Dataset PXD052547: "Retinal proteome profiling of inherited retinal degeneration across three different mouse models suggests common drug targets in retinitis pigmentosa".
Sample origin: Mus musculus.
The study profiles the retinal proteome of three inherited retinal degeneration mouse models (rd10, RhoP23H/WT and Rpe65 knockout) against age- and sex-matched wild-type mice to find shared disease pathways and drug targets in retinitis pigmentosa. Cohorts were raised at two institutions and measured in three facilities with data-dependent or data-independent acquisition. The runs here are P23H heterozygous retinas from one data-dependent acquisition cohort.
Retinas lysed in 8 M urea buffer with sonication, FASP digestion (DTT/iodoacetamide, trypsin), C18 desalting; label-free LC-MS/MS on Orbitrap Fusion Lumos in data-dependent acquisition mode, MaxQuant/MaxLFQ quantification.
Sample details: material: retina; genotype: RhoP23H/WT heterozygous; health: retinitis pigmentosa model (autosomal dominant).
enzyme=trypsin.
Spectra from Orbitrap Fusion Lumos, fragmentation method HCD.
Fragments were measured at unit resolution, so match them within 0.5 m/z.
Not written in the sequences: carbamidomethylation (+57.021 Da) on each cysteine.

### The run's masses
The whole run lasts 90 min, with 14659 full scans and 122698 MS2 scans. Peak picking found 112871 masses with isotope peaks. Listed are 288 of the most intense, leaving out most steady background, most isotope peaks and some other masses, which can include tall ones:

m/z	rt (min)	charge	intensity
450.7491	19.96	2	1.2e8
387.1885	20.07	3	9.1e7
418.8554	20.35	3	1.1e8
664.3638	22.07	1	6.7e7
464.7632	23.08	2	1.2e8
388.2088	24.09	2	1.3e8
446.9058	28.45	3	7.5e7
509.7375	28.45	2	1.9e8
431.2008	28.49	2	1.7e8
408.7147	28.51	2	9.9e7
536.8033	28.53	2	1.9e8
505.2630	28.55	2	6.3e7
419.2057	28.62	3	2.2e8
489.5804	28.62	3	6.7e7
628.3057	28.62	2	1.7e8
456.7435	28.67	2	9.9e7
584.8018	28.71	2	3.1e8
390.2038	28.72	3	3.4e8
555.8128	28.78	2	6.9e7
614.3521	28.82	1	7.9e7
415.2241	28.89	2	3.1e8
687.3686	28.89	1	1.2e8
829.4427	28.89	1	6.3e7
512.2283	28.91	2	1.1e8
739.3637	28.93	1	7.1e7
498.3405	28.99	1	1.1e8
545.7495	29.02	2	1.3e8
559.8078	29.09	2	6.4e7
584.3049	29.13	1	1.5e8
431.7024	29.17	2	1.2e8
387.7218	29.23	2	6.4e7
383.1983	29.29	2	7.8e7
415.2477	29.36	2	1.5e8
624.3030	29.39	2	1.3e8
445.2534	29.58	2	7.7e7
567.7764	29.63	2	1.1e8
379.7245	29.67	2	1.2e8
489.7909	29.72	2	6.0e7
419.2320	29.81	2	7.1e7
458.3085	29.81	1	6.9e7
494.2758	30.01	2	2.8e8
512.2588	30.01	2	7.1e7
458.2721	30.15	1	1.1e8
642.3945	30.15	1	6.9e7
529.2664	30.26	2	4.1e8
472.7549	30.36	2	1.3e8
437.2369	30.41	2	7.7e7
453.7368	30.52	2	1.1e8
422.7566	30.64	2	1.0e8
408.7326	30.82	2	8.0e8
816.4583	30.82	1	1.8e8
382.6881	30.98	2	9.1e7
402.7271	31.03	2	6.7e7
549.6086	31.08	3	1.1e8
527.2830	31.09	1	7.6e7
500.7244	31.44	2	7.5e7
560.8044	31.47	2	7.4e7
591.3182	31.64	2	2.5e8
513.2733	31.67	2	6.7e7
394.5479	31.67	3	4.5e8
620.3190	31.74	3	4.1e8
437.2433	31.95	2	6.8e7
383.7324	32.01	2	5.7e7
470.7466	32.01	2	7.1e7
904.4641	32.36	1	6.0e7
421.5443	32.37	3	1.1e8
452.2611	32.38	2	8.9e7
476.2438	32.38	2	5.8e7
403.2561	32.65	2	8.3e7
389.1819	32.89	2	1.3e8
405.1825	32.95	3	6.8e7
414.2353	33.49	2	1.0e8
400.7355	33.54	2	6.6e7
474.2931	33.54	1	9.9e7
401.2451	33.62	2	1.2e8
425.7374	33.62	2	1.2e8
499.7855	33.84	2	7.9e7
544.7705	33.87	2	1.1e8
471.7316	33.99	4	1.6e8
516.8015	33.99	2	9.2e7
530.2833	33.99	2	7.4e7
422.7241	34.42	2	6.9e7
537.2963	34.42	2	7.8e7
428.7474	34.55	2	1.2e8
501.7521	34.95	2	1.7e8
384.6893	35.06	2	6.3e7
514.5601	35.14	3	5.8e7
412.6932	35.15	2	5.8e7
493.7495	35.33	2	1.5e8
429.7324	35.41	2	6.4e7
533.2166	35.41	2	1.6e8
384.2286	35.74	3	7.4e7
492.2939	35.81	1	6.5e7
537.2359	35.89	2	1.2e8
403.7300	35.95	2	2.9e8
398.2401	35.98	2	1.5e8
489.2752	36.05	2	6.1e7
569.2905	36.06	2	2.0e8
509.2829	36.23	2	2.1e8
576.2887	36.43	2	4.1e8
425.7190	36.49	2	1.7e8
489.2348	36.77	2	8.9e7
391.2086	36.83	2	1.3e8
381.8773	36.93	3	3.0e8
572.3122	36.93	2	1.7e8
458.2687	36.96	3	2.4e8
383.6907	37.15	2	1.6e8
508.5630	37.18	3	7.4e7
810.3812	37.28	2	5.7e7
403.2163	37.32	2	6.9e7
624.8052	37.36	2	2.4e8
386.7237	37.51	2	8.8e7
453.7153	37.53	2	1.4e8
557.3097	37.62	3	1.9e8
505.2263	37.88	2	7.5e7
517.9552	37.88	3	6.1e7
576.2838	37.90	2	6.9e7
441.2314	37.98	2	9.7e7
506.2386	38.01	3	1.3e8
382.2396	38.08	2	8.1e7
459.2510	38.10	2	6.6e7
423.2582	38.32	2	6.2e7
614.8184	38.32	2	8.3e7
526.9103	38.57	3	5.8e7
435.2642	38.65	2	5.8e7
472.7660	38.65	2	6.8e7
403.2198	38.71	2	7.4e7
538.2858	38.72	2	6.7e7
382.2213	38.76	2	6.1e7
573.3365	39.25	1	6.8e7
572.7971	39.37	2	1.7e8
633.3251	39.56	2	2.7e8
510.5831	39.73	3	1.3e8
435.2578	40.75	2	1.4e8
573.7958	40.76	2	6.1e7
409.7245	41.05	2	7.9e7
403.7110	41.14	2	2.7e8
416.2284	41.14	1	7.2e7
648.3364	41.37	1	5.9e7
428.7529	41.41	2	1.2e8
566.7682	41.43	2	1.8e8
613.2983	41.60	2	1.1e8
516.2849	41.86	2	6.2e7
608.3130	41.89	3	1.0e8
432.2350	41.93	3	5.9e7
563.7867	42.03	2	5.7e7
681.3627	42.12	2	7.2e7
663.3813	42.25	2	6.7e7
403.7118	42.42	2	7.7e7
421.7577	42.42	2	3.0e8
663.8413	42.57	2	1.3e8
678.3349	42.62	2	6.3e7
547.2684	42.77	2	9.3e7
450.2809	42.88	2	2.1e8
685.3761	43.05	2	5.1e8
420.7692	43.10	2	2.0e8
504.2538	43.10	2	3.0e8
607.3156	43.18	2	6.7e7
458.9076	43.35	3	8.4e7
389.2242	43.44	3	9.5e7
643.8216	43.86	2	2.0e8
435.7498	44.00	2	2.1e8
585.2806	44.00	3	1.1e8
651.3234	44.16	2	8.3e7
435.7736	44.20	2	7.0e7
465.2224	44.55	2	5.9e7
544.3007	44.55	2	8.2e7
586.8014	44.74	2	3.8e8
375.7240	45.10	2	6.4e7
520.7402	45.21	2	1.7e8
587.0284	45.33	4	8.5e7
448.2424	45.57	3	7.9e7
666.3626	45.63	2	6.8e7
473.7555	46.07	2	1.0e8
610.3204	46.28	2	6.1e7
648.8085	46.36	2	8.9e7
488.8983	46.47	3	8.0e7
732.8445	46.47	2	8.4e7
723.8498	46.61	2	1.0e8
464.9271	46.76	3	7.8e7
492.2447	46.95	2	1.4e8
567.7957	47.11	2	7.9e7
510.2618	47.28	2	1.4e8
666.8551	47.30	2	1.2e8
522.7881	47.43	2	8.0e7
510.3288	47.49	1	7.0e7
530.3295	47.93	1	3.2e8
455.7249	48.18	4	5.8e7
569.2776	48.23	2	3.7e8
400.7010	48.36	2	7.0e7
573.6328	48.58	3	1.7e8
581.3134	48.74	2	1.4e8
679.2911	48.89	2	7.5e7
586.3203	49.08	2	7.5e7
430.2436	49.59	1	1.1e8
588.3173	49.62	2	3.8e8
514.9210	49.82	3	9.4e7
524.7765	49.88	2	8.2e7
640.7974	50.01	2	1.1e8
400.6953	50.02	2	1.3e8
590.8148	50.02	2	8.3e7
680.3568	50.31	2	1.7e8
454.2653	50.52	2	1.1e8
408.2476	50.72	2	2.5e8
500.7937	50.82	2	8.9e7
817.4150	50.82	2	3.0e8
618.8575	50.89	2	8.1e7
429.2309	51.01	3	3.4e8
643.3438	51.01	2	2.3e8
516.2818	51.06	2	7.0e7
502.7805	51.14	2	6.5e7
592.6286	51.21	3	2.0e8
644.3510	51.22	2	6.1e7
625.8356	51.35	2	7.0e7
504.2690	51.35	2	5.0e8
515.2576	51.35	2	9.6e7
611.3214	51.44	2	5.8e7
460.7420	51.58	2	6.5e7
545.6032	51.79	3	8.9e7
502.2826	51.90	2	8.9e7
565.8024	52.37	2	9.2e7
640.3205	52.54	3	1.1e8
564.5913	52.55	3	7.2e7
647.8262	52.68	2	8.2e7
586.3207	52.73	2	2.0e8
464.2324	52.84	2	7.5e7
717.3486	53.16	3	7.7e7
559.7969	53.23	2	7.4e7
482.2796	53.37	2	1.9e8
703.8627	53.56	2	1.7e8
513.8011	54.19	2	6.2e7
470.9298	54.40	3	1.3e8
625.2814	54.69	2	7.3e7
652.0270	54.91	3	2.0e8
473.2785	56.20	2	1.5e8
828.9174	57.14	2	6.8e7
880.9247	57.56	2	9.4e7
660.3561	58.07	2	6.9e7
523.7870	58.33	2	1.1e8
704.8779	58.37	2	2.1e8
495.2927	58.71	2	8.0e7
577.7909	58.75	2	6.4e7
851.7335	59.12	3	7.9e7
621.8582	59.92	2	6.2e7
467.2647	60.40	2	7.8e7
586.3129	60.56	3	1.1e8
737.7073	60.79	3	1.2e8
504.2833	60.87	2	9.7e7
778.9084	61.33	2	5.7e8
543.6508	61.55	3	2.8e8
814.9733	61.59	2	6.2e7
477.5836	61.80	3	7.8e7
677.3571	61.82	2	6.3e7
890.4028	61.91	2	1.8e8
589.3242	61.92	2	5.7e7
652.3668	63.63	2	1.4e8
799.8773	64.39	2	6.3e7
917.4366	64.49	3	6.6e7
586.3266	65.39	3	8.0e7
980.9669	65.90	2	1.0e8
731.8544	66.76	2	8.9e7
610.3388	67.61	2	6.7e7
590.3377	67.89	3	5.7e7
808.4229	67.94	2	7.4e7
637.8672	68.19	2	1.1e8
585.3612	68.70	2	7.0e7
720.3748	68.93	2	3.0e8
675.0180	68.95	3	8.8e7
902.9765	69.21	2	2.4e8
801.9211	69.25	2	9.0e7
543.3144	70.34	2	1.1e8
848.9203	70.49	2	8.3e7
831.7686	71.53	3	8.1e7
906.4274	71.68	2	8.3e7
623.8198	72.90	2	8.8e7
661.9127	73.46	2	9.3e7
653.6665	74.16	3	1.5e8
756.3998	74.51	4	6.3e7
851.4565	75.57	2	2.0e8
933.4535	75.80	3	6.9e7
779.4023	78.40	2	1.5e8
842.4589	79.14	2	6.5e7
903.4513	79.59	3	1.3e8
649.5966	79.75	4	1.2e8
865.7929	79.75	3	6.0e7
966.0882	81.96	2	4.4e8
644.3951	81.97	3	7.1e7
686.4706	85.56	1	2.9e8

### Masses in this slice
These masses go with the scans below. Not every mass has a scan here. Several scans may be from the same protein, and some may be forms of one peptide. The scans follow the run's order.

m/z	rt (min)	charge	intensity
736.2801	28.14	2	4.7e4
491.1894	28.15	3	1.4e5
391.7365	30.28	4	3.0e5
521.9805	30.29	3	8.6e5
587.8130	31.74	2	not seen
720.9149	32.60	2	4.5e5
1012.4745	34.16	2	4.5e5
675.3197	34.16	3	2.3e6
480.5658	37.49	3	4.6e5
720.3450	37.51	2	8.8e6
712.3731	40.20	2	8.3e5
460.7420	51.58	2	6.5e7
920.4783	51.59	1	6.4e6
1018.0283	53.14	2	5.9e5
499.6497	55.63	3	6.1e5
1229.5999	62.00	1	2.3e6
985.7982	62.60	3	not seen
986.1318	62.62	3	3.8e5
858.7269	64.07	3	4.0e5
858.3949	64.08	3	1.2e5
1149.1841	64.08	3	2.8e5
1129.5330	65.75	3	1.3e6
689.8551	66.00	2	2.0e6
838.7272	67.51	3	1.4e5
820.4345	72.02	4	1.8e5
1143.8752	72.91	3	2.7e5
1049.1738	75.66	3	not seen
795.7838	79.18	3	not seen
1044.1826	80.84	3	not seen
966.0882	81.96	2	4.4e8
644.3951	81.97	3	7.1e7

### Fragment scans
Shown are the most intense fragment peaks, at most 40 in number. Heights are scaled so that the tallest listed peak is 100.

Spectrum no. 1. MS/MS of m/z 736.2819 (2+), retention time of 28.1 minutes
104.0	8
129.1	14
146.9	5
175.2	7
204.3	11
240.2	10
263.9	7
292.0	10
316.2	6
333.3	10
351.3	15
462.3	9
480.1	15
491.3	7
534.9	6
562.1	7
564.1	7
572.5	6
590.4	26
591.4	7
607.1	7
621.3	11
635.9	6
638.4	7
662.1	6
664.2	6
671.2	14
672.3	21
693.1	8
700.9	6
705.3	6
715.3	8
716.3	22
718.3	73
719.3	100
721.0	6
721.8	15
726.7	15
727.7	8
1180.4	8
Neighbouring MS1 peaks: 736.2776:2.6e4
Best match: MCKDEDECAEGK - 99%
Source protein: Fibrillin-1 (Fbn1, Q61554)
Interpreted peaks: y1-18 129.1, y11^2+ 671.2, y2 204.3, y3 333.3, b2 292.0, y10 1180.4, y6 693.1, a2 263.9, y5 564.1, y3-17 316.2, b5 664.2, y1 146.9

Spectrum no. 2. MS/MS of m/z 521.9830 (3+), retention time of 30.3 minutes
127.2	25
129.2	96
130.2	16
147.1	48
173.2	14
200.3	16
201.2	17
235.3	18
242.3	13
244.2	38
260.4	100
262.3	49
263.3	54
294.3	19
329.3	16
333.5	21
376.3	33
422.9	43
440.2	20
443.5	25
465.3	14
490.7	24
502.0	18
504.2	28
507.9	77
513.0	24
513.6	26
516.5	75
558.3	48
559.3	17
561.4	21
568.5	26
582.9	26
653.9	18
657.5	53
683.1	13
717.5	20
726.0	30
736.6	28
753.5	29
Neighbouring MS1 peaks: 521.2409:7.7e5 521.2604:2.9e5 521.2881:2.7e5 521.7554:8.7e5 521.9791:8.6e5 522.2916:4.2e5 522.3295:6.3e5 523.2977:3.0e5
Best match: LSAKPAPAK(carb)VDAKPK - 85%
Source protein: Non-histone chromosomal protein HMG-14 (Hmgn1, P18608)
Interpreted peaks: y1-18 129.2, precursor-18^3+ 516.5, y6 657.5, y1 147.1, y5 558.3, y2 244.2, y14^2+ 726.0, b10^2+ 504.2, b8 736.6, b6 568.5, y11^2+ 582.9, y4 443.5, b7^2+ 333.5, b11^2+ 561.4, b2 201.2, y5 13C 559.3, a2 173.2

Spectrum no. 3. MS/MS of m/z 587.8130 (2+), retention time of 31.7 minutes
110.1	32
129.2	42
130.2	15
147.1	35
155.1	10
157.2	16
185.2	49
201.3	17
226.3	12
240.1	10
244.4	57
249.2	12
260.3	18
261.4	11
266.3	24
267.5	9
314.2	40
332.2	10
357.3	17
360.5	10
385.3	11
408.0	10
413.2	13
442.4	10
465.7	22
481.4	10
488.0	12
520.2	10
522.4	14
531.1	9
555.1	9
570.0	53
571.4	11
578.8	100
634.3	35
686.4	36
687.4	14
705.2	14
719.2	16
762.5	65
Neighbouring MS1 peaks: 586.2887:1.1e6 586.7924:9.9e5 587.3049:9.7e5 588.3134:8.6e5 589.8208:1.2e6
Best match: IAEVGAGGSK(carb)SR - 90%
Source protein: Transcriptional regulator protein Pur-beta (Purb, O35295)
Interpreted peaks: precursor-18^2+ 578.8, y8 762.5, b2 185.2, b3 314.2, y6 634.3, a2 or y1-18 157.2, y7 705.2, b4 413.2, a4 385.3, a5 442.4, y4 520.2

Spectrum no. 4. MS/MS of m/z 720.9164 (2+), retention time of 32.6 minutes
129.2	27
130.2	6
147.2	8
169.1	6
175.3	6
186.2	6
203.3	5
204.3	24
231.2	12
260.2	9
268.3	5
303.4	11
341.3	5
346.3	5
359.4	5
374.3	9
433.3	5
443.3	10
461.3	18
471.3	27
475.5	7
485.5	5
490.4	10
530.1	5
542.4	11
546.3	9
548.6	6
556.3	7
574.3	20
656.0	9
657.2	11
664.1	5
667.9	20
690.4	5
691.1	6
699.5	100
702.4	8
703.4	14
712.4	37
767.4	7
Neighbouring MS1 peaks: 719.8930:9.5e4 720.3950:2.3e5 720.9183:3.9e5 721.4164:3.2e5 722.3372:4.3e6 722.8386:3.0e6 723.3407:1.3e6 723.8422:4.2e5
Best match: KSSATVGPK(carb)APAVGK - 80%
Source protein: Histone H2AX (H2ax, P27661), if the peptide is right
Interpreted peaks: precursor-18^2+ 712.4, y5 471.3, y1-18 129.2, y2 204.3, b6 574.3, y14^2+ 657.2, y3 or b3 303.4, y6 542.4, b4 or y4 374.3, a6 546.3, y1 147.2, b6-18 556.3, b5 475.5, y2-18 186.2, a4 346.3

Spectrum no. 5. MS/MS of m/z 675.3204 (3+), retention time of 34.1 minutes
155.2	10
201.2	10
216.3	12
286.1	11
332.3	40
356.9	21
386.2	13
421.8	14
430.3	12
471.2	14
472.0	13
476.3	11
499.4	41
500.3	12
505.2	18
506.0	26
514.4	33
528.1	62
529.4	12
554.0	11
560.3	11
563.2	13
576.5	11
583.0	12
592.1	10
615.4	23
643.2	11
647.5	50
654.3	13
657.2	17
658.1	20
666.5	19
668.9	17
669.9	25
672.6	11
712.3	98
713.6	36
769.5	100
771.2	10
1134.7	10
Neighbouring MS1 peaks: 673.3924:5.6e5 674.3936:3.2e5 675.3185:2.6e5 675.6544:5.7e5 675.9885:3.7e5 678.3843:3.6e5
Best match: QGDRGEAGAQGPMGPSGPAGAR - 99%
Source protein: Collagen alpha-1(II) chain (Col2a1, P28481)
Interpreted peaks: y9 769.5, y8 712.3, y6 or y12^2+ 528.1, y11^2+ 499.4, b11^2+ or b5 514.4, y7 615.4, y8^2+ 356.9, b11-18^2+ 505.2, b14^2+ 657.2, b9^2+ 421.8, y5 471.2, b12^2+ 563.2, b8^2+ 386.2, y13-18^2+ 583.0, b12-18^2+ 554.0, b6 643.2, y3-17 286.1, b8 771.2, y13^2+ 592.1

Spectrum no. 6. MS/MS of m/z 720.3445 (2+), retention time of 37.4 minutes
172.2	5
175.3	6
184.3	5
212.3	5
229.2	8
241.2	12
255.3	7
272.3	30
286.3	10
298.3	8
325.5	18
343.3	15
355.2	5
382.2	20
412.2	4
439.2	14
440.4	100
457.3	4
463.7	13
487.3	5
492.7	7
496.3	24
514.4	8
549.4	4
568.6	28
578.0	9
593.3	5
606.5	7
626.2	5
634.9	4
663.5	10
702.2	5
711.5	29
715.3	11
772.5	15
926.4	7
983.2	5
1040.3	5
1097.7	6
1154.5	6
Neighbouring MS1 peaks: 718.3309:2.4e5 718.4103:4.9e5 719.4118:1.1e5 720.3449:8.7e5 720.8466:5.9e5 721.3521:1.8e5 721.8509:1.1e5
Best match: GGGGGGGGGPGGFQPAPR - 99%
Source protein: Transcriptional regulator protein Pur-beta (Purb, O35295)
Interpreted peaks: y4 440.4, y2 272.3, precursor-18^2+ 711.5, y5 568.6, b9-18 496.3, b7-18 382.2, y3-18 or b6-18 325.5, y7 772.5, b6 or y3 343.3, b8-18 439.2, y9^2+ 463.7, y6 715.3, b5 286.3, y16^2+ 663.5, y13^2+ 578.0, b9 514.4, b4 229.2, y14^2+ 606.5, y10^2+ 492.7, y2-17 255.3, y1 175.3, b3 172.2, b10-18 593.3, y15^2+ 634.9, y12^2+ 549.4, b8 457.3

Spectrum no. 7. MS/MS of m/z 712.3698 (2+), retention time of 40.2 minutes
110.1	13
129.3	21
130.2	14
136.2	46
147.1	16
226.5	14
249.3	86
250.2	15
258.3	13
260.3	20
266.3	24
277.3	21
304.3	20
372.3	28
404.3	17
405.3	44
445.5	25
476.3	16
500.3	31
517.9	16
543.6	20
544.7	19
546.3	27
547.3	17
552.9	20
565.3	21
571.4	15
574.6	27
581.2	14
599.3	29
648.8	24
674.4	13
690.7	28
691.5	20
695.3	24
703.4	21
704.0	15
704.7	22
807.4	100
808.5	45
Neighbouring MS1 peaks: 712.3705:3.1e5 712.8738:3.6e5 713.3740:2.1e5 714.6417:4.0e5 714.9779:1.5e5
Best match: YIQAACK(carb)TGQIK - 85%
Source protein: Clathrin heavy chain 1 (Cltc, Q68FD5)
Interpreted peaks: a2 249.3, b3 405.3, y5 546.3, y4 445.5, y1-18 129.3, precursor-18^2+ 703.4, b2 277.3, y2 260.3, b4 476.3, y1 147.1

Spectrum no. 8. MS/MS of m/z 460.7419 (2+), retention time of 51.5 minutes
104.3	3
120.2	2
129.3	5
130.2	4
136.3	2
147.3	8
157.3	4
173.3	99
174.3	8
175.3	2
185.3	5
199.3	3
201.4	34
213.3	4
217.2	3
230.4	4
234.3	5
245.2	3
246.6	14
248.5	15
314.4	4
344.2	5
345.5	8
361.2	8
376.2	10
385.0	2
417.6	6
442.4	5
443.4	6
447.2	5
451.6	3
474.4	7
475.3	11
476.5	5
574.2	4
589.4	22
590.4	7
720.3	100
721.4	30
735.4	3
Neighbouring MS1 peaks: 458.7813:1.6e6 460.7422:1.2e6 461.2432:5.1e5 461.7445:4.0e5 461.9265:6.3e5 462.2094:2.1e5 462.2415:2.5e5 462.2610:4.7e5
Best match: SLMDEVVK - 99%
Source protein: Phosphoglycerate kinase 1 (Pgk1, P09411)
Interpreted peaks: y6 720.3, a2 173.3, b2 201.4, y6 13C 721.4, y5 589.4, y1 147.3, y3 345.5, y5 13C 590.4, y4 474.4, y1-18 129.3, b4 447.2, b3-18 314.4, imm. M 104.3

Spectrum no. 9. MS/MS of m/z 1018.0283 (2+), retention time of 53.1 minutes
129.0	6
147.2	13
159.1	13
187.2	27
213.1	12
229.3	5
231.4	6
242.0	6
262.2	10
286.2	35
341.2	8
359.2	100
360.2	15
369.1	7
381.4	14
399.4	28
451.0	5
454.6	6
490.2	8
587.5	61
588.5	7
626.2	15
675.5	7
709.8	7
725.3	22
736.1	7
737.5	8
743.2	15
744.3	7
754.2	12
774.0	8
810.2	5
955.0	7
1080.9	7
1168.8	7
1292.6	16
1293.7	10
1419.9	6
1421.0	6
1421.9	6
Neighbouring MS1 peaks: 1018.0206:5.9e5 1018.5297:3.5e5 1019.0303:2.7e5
Best match: SVVLMSHLGRPDGVPMPDK - 99%
Source protein: Phosphoglycerate kinase 1 (Pgk1, P09411)
Interpreted peaks: y3 359.2, y5 587.5, b3 286.2, b4 399.4, b2 187.2, y7-18 or b14^2+ 725.3, b12 1292.6, y3 13C 360.2, y7 743.2, b4-18 381.4, a2 159.1, y1 147.2, b12 13C 1293.7, y2 262.2, y3-18 341.2, b7-17 737.5, y4 490.2, y5 13C 588.5, y7 13C 744.3, y13^2+ 709.8, b10 1080.9, y11 1168.8, b13^2+ 675.5, y1-18 129.0

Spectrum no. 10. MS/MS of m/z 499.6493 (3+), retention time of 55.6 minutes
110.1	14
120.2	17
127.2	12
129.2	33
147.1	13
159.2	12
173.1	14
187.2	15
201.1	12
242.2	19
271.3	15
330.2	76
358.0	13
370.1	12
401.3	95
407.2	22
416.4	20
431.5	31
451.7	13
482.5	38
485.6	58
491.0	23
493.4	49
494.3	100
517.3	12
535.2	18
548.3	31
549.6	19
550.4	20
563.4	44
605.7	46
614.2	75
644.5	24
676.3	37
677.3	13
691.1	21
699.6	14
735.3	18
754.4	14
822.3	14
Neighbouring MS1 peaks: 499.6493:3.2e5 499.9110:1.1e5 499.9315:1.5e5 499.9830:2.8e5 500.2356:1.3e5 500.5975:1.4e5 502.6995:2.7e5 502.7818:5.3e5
Best match: VK(carb)QLPLVKPYLR - 90%
Source protein: Clathrin heavy chain 1 (Cltc, Q68FD5)
Interpreted peaks: y10^2+ 614.2, y8^2+ 493.4, b10^2+ 605.7, y5 676.3, y4 548.3, b2 271.3, y11^2+ 699.6, y5 13C 677.3

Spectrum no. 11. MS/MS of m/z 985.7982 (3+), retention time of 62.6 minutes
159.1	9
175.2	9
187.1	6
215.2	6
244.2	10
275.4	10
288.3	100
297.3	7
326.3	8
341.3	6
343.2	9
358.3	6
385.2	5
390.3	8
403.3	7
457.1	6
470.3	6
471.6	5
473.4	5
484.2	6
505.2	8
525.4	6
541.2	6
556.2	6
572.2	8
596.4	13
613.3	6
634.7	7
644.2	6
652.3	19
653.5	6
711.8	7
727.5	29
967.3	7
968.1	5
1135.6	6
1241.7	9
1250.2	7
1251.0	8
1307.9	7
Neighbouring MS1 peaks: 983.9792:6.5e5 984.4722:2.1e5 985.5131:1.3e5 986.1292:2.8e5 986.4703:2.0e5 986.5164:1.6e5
Best match: VDQNDNTSLQWSNPAQQTLYFDDKK - 90%
Source protein: Cell adhesion molecule 2 (Cadm2, Q8BLQ9)
Interpreted peaks: y12^2+ 727.5, y5 652.3, y4-18^2+ 244.2, y2 275.4, imm. W 159.1, b3 343.2, y3 390.3, b3-17 326.3, b5 572.2, y4 505.2, y21^2+ 1250.2, b2 215.2, b4 457.1, y19^2+ 1135.6, a2 187.1

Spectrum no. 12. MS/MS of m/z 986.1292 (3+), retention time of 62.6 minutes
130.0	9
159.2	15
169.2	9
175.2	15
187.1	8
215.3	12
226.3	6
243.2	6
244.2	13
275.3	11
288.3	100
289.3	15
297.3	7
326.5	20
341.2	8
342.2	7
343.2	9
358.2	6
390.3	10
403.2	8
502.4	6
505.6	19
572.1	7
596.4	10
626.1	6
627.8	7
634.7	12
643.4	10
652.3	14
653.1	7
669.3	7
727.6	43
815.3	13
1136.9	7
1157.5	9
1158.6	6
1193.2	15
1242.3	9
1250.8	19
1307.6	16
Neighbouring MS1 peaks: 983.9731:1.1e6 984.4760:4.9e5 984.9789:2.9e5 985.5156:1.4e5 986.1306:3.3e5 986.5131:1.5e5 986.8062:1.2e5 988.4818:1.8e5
Best match: VDQNDNTSLQWSN(deam)PAQQTLYFDDKK - 25%; alternatively VDQNDN(deam)TSLQWSNPAQQTLYFDDKK - 25%; alternatively VDQNDNTSLQWSNPAQQ(deam)TLYFDDKK - 15%; alternatively VDQNDNTSLQ(deam)WSNPAQQTLYFDDKK - 10%
These differ only in where the modification sits.
Source protein: Cell adhesion molecule 2 (Cadm2, Q8BLQ9), if the peptide is right
Interpreted peaks (top candidate): y12^2+ 727.6, y21^2+ 1250.8, y22^2+ 1307.6, y20^2+ 1193.2, imm. W 159.2, y5 652.3, y6 815.3, b2 215.3, y2 275.3, y3 390.3, y10^2+ 643.4, y9 1157.5, b3 343.2, y1-17 130.0, a2 187.1, b5 572.1, y5 13C 653.1, b6-17 669.3, y9 13C 1158.6

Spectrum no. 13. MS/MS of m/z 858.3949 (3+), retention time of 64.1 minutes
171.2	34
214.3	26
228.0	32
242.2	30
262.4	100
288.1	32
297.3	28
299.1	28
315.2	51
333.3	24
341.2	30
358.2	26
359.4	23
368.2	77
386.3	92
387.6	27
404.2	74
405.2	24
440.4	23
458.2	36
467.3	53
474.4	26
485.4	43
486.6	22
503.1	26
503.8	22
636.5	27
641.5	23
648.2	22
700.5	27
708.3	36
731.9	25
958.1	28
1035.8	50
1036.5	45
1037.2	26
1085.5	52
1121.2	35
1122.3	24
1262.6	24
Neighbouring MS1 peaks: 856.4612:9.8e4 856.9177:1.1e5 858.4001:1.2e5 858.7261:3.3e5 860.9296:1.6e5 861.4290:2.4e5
Best match: SGSTAVGVMVSPTHMYFINCGDSR - 90%
Source protein: Protein phosphatase 1B (Ppm1b, P36993)
Interpreted peaks: y2 262.4, b5 404.2, y19^2+ 1085.5, b4-18 315.2, y18^2+ 1035.8, y6 708.3, y20^2+ 1121.2, y16^2+ 958.1, y11^2+ 700.5, b6 503.1, y10 1262.6, b5 13C 405.2, b4 333.3, b8-18 641.5

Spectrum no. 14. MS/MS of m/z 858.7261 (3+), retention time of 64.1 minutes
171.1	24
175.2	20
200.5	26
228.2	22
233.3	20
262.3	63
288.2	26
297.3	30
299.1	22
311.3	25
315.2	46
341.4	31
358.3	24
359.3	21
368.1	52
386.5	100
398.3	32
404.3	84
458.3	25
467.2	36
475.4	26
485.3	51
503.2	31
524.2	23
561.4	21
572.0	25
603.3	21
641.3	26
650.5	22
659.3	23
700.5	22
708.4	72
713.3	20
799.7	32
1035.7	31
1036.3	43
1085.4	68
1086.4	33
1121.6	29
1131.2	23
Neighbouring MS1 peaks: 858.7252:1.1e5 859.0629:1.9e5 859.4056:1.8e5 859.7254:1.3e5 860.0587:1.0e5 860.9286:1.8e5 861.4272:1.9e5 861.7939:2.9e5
Best match: SGSTAVGVMVSPTHMYFINCGDSR selected as M+1 - 85%
Source protein: Protein phosphatase 1B (Ppm1b, P36993)
Interpreted peaks: b5 404.3, y6 708.4, y19^2+ 1085.4, y2 262.3, b4-18 315.2, y18^2+ 1036.3, y13^2+ 799.7, b6 503.2, a6 475.4, b8-18 641.3, b8 659.3, y11^2+ 700.5, y1 175.2

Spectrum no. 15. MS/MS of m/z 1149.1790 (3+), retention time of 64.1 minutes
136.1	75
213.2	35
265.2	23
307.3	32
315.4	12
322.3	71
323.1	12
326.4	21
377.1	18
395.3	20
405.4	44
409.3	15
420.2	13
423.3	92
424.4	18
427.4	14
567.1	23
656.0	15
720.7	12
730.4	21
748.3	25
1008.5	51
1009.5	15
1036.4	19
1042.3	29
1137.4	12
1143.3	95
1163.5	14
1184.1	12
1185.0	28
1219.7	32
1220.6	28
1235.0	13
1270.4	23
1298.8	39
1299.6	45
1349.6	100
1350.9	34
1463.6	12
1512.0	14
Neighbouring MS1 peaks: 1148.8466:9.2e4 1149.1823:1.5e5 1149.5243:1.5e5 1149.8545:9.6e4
Best match: TGYTPDITGTACVDLN(deam)ECNQAPKPCNFICK - 30%; alternatively TGYTPDITGTACVDLNECN(deam)QAPKPCNFICK - 25%; alternatively TGYTPDITGTACVDLNECNQ(deam)APKPCNFICK - 15%
These differ only in where the modification sits.
Source protein: Fibrillin-1 (Fbn1, Q61554), if the peptide is right
Interpreted peaks (top candidate): y23^2+ 1349.6, precursor-18^3+ 1143.3, b4 423.3, imm. Y 136.1, b3 322.3, y26^3+ 1008.5, b4-18 405.4, y2 307.3, y27^3+ or b19^2+ 1042.3, y19^2+ 1185.0, b7 748.3, y4 567.1, y21^2+ 1270.4, b7-18 730.4, a4 395.3, b4 13C 424.4, y9 1163.5, y3 420.2, y25^2+ 1463.6

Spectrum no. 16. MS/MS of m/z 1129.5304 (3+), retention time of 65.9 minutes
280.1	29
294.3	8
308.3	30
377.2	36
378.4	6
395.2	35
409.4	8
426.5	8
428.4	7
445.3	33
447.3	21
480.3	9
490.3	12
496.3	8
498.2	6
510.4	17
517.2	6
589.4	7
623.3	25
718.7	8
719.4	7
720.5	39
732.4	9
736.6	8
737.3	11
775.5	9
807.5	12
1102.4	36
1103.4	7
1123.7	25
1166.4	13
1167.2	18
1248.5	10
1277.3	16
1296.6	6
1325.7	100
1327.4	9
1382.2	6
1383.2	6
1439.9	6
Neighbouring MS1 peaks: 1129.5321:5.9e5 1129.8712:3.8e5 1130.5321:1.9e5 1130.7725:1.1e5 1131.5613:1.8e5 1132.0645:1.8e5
Best match: unknown

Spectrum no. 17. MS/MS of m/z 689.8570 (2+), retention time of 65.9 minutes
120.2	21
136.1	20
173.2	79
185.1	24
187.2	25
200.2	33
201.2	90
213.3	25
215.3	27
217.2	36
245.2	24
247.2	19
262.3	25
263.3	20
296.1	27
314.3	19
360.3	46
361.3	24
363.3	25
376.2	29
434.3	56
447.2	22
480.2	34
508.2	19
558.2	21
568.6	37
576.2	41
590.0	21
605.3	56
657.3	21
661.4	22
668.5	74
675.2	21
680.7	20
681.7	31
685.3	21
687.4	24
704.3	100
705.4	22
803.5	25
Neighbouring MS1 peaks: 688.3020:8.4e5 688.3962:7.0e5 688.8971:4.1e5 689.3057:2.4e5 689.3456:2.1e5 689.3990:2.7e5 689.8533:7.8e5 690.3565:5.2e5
Relative to scan 8, this peptide measures about 458.23 Da heavier. Recurring here: that scan's b2 and b4. Shifted by that mass: scan 8's y1 to 605.3 (y5 here), y3 to 803.5 (y7 here).
Best match: SLMDEVVK(carb)ATSR - 90%
Source protein: Phosphoglycerate kinase 1 (Pgk1, P09411)
Interpreted peaks: y6 704.3, b2 201.2, a2 173.2, y5 605.3, y4 434.3, b5 576.2, precursor-17^2+ 681.7, y7 803.5, y2 262.3, y3 363.3, y6-17 687.4, y2-17 245.2, y6 13C 705.4, b4 447.2, y10^2+ 590.0, b5-18 558.2, b6-18 657.3

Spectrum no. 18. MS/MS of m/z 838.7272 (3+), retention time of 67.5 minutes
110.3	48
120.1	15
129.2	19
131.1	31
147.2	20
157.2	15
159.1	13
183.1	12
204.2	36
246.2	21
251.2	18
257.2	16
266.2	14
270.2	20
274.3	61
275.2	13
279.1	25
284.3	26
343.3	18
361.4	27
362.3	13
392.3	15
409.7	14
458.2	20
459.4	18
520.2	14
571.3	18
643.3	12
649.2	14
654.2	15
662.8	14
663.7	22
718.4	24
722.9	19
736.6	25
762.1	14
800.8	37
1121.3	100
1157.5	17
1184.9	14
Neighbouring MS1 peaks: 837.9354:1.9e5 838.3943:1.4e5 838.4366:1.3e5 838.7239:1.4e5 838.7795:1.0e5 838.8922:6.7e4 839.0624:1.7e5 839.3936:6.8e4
Best match: ICSWSLDMLSHPQDSMELVHK selected as M+1 - 40%; alternatively ICSWSLDMLSHPQ(deam)DSMELVHK - 15%
Deamidation and a 13C precursor both add about 1 Da.
Source protein: Cytoplasmic dynein 1 intermediate chain 2 (Dync1i2, O88487), if the peptide is right
Interpreted peaks (top candidate): b2 274.3, imm. H 110.3, y20^3+ 800.8, b3 361.4, y2 284.3, a2 246.2, y1 147.2, y1-18 129.2, b3-18 343.3, y2-18 266.2, imm. W 159.1

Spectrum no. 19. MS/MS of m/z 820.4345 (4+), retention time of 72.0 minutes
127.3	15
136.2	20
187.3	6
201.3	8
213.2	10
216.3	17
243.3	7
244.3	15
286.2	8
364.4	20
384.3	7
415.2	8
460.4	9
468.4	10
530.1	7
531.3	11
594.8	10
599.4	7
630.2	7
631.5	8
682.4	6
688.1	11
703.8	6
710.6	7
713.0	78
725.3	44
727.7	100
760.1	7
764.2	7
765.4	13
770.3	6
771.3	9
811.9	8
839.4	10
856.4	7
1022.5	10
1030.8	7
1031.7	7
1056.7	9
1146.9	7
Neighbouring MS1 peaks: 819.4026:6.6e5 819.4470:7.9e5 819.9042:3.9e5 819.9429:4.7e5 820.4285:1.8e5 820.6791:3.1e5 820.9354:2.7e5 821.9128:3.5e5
Best match: SVVLMSHLGRPDGVPMPDK(carb)YSLEPVAAELK - 40%
Source protein: Phosphoglycerate kinase 1 (Pgk1, P09411), if the peptide is right
Interpreted peaks: y7 727.7, b14^2+ 725.3, y7^2+ 364.4, imm. Y 136.2, y5 531.3, b16^2+ or y8-17 839.4, y4 460.4, y10 1056.7, b3 286.2, y28^3+ 1031.7, b6-18 599.4, b21-18^2+ 1146.9, b19^2+ 1030.8, y2-17 243.3, b2 187.3

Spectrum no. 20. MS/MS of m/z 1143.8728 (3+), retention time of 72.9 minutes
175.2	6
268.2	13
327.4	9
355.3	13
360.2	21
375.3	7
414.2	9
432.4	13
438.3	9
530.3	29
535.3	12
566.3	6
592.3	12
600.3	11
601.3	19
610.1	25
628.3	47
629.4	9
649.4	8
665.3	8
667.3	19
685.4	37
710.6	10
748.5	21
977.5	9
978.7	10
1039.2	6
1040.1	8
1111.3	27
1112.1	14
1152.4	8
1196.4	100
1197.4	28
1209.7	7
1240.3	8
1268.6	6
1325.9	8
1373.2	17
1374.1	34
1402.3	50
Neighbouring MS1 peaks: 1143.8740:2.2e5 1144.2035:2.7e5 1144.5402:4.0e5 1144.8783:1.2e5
Best match: not identified

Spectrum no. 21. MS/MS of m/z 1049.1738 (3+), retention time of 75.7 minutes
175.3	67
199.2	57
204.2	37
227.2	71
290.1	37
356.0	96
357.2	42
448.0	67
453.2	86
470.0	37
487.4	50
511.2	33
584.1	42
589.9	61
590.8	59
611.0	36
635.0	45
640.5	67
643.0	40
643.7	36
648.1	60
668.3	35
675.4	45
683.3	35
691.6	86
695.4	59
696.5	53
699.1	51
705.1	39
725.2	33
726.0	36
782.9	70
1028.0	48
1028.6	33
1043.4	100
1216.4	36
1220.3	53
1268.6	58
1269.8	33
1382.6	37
Best match: LLEMNLMHAPQVADAILGNQM(ox)FTHYDR selected as M+1 - 35%; alternatively LLEMNLMHAPQ(deam)VADAILGNQM(ox)FTHYDR - 30%; alternatively LLEMN(deam)LMHAPQVADAILGNQM(ox)FTHYDR - 5%
Source protein: Clathrin heavy chain 1 (Cltc, Q68FD5), if the peptide is right
Interpreted peaks (top candidate): y5 691.6, y3 453.2, b2 227.2, y1 175.3, a2 199.2, b4 487.4, y10^2+ 643.0, y2 290.1, y21^2+ 1216.4, b13^2+ 725.2

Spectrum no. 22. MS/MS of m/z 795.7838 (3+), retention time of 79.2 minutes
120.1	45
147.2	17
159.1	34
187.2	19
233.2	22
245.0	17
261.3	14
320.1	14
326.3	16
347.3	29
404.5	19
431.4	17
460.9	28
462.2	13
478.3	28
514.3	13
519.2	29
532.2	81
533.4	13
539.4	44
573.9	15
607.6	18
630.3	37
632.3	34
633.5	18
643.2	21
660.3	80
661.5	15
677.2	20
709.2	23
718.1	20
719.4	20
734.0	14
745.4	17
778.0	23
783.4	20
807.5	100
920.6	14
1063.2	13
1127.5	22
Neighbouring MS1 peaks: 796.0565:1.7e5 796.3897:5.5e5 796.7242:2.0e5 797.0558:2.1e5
Best match: EDRKPRPGPILTFAPPPGLGAAK - 90%
Source protein: RRM domain-containing protein (Hnrnpll, Q3UXJ3)
Interpreted peaks: y9 807.5, imm. F 120.1, b11^2+ 630.3, b18^3+ 643.2, y14^2+ 677.2, y9^2+ 404.5, b2 245.0, y1 147.2, b10^2+ 573.9

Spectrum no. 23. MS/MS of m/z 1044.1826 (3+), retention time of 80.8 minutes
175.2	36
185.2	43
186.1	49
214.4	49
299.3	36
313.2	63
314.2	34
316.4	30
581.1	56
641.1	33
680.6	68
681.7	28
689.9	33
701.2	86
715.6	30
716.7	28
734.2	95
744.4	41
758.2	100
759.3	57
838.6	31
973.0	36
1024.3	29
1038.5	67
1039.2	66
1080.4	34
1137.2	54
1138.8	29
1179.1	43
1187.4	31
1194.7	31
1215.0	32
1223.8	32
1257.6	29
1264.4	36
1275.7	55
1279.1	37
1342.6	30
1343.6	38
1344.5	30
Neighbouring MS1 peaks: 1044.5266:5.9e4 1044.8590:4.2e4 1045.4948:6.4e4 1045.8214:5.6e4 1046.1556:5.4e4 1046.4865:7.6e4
Best match: LAQMCGLHIVVHADELEELINYYQDR selected as M+1 - 35%; alternatively LAQMCGLHIVVHADELEELIN(deam)YYQDR - 20%; alternatively LAQ(deam)MCGLHIVVHADELEELINYYQDR - 20%
Source protein: Clathrin heavy chain 1 (Cltc, Q68FD5), if the peptide is right
Interpreted peaks (top candidate): b20^3+ 758.2, b12^2+ 680.6, b3 313.2, b2 185.2, y19^2+ 1179.1, y5 744.4, y22^2+ 1343.6, y1 175.2, b19^2+ 1080.4, y10 1342.6

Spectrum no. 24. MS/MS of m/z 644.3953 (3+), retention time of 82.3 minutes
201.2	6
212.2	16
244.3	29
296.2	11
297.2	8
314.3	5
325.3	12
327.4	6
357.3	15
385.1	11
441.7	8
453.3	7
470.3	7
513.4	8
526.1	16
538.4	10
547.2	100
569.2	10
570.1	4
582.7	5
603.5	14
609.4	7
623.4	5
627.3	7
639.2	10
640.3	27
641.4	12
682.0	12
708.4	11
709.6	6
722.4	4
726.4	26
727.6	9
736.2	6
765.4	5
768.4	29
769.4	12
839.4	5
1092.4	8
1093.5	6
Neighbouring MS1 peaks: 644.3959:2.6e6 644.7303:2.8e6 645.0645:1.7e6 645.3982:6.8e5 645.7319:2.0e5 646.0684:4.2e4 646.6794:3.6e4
Best match: VTIAQGGVLPNIQAVLLPK - 99%
Source protein: Histone H2AX (H2ax, P27661) (or a close relative)
Interpreted peaks: y10^2+ 547.2, y7 768.4, y2 244.3, y6 640.3, b8 726.4, b11^2+ 526.1, y3 357.3, y11^2+ 603.5, y7 13C 769.4, y6 13C 641.4, b3-18 296.2, b4 385.1, b8-18 708.4, y5 569.2, b5 513.4, y10 1092.4, b7 627.3, y4-17 453.3, b7-18 609.4, y4 470.3, y10 13C 1093.5, b2 201.2, b9 839.4, y6-17 623.4, b15-18^2+ 722.4

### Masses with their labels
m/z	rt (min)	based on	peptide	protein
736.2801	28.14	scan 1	MCKDEDECAEGK	Fbn1
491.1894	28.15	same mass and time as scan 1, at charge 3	MCKDEDECAEGK	Fbn1
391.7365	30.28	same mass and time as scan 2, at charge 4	LSAKPAPAK(carb)VDAKPK	Hmgn1
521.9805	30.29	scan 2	LSAKPAPAK(carb)VDAKPK	Hmgn1
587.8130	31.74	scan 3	IAEVGAGGSK(carb)SR	Purb
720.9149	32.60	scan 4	KSSATVGPK(carb)APAVGK (uncertain)	H2ax, if the peptide is right
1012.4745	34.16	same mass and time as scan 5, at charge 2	QGDRGEAGAQGPMGPSGPAGAR	Col2a1
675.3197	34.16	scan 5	QGDRGEAGAQGPMGPSGPAGAR	Col2a1
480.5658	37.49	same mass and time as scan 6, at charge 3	GGGGGGGGGPGGFQPAPR	Purb
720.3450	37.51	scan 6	GGGGGGGGGPGGFQPAPR	Purb
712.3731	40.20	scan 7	YIQAACK(carb)TGQIK	Cltc
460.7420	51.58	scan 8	SLMDEVVK	Pgk1
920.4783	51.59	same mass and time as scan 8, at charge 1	SLMDEVVK	Pgk1
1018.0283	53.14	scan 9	SVVLMSHLGRPDGVPMPDK	Pgk1
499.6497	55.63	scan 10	VK(carb)QLPLVKPYLR	Cltc
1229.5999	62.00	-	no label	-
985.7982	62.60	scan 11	VDQNDNTSLQWSNPAQQTLYFDDKK	Cadm2
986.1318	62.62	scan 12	VDQNDNTSLQWSN(deam)PAQQTLYFDDKK (only a guess)	Cadm2, if the peptide is right
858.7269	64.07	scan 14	SGSTAVGVMVSPTHMYFINCGDSR selected as M+1	Ppm1b
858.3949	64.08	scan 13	SGSTAVGVMVSPTHMYFINCGDSR	Ppm1b
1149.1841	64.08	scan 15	TGYTPDITGTACVDLN(deam)ECNQAPKPCNFICK (only a guess)	Fbn1, if the peptide is right
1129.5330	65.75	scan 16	no label	-
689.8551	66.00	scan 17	SLMDEVVK(carb)ATSR	Pgk1
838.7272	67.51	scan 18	ICSWSLDMLSHPQDSMELVHK selected as M+1 (only a guess)	Dync1i2, if the peptide is right
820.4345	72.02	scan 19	SVVLMSHLGRPDGVPMPDK(carb)YSLEPVAAELK (only a guess)	Pgk1, if the peptide is right
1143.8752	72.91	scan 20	no label	-
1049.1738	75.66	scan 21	LLEMNLMHAPQVADAILGNQM(ox)FTHYDR selected as M+1 (only a guess)	Cltc, if the peptide is right
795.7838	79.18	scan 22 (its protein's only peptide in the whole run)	EDRKPRPGPILTFAPPPGLGAAK	Hnrnpll (rests on one peptide)
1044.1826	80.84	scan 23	LAQMCGLHIVVHADELEELINYYQDR selected as M+1 (only a guess)	Cltc, if the peptide is right
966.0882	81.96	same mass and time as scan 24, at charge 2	VTIAQGGVLPNIQAVLLPK	H2ax (or a close relative)
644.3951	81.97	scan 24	VTIAQGGVLPNIQAVLLPK	H2ax (or a close relative)

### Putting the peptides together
- Scans 3 and 6: 2 peptides of Transcriptional regulator protein Pur-beta (Purb, O35295). These scans cover residues 11-28 and 73-84 of its 324 residues.
- Scans 7 and 10: 2 peptides of Clathrin heavy chain 1 (Cltc, Q68FD5). These scans cover residues 731-742 and 1442-1453 of its 1675 residues. Scans 21 and 23 may belong here too.
- Scans 8, 9 and 17: 3 peptides of Phosphoglycerate kinase 1 (Pgk1, P09411). These scans cover residues 57-75 and 354-365 of its 417 residues. Scan 19 may belong here too.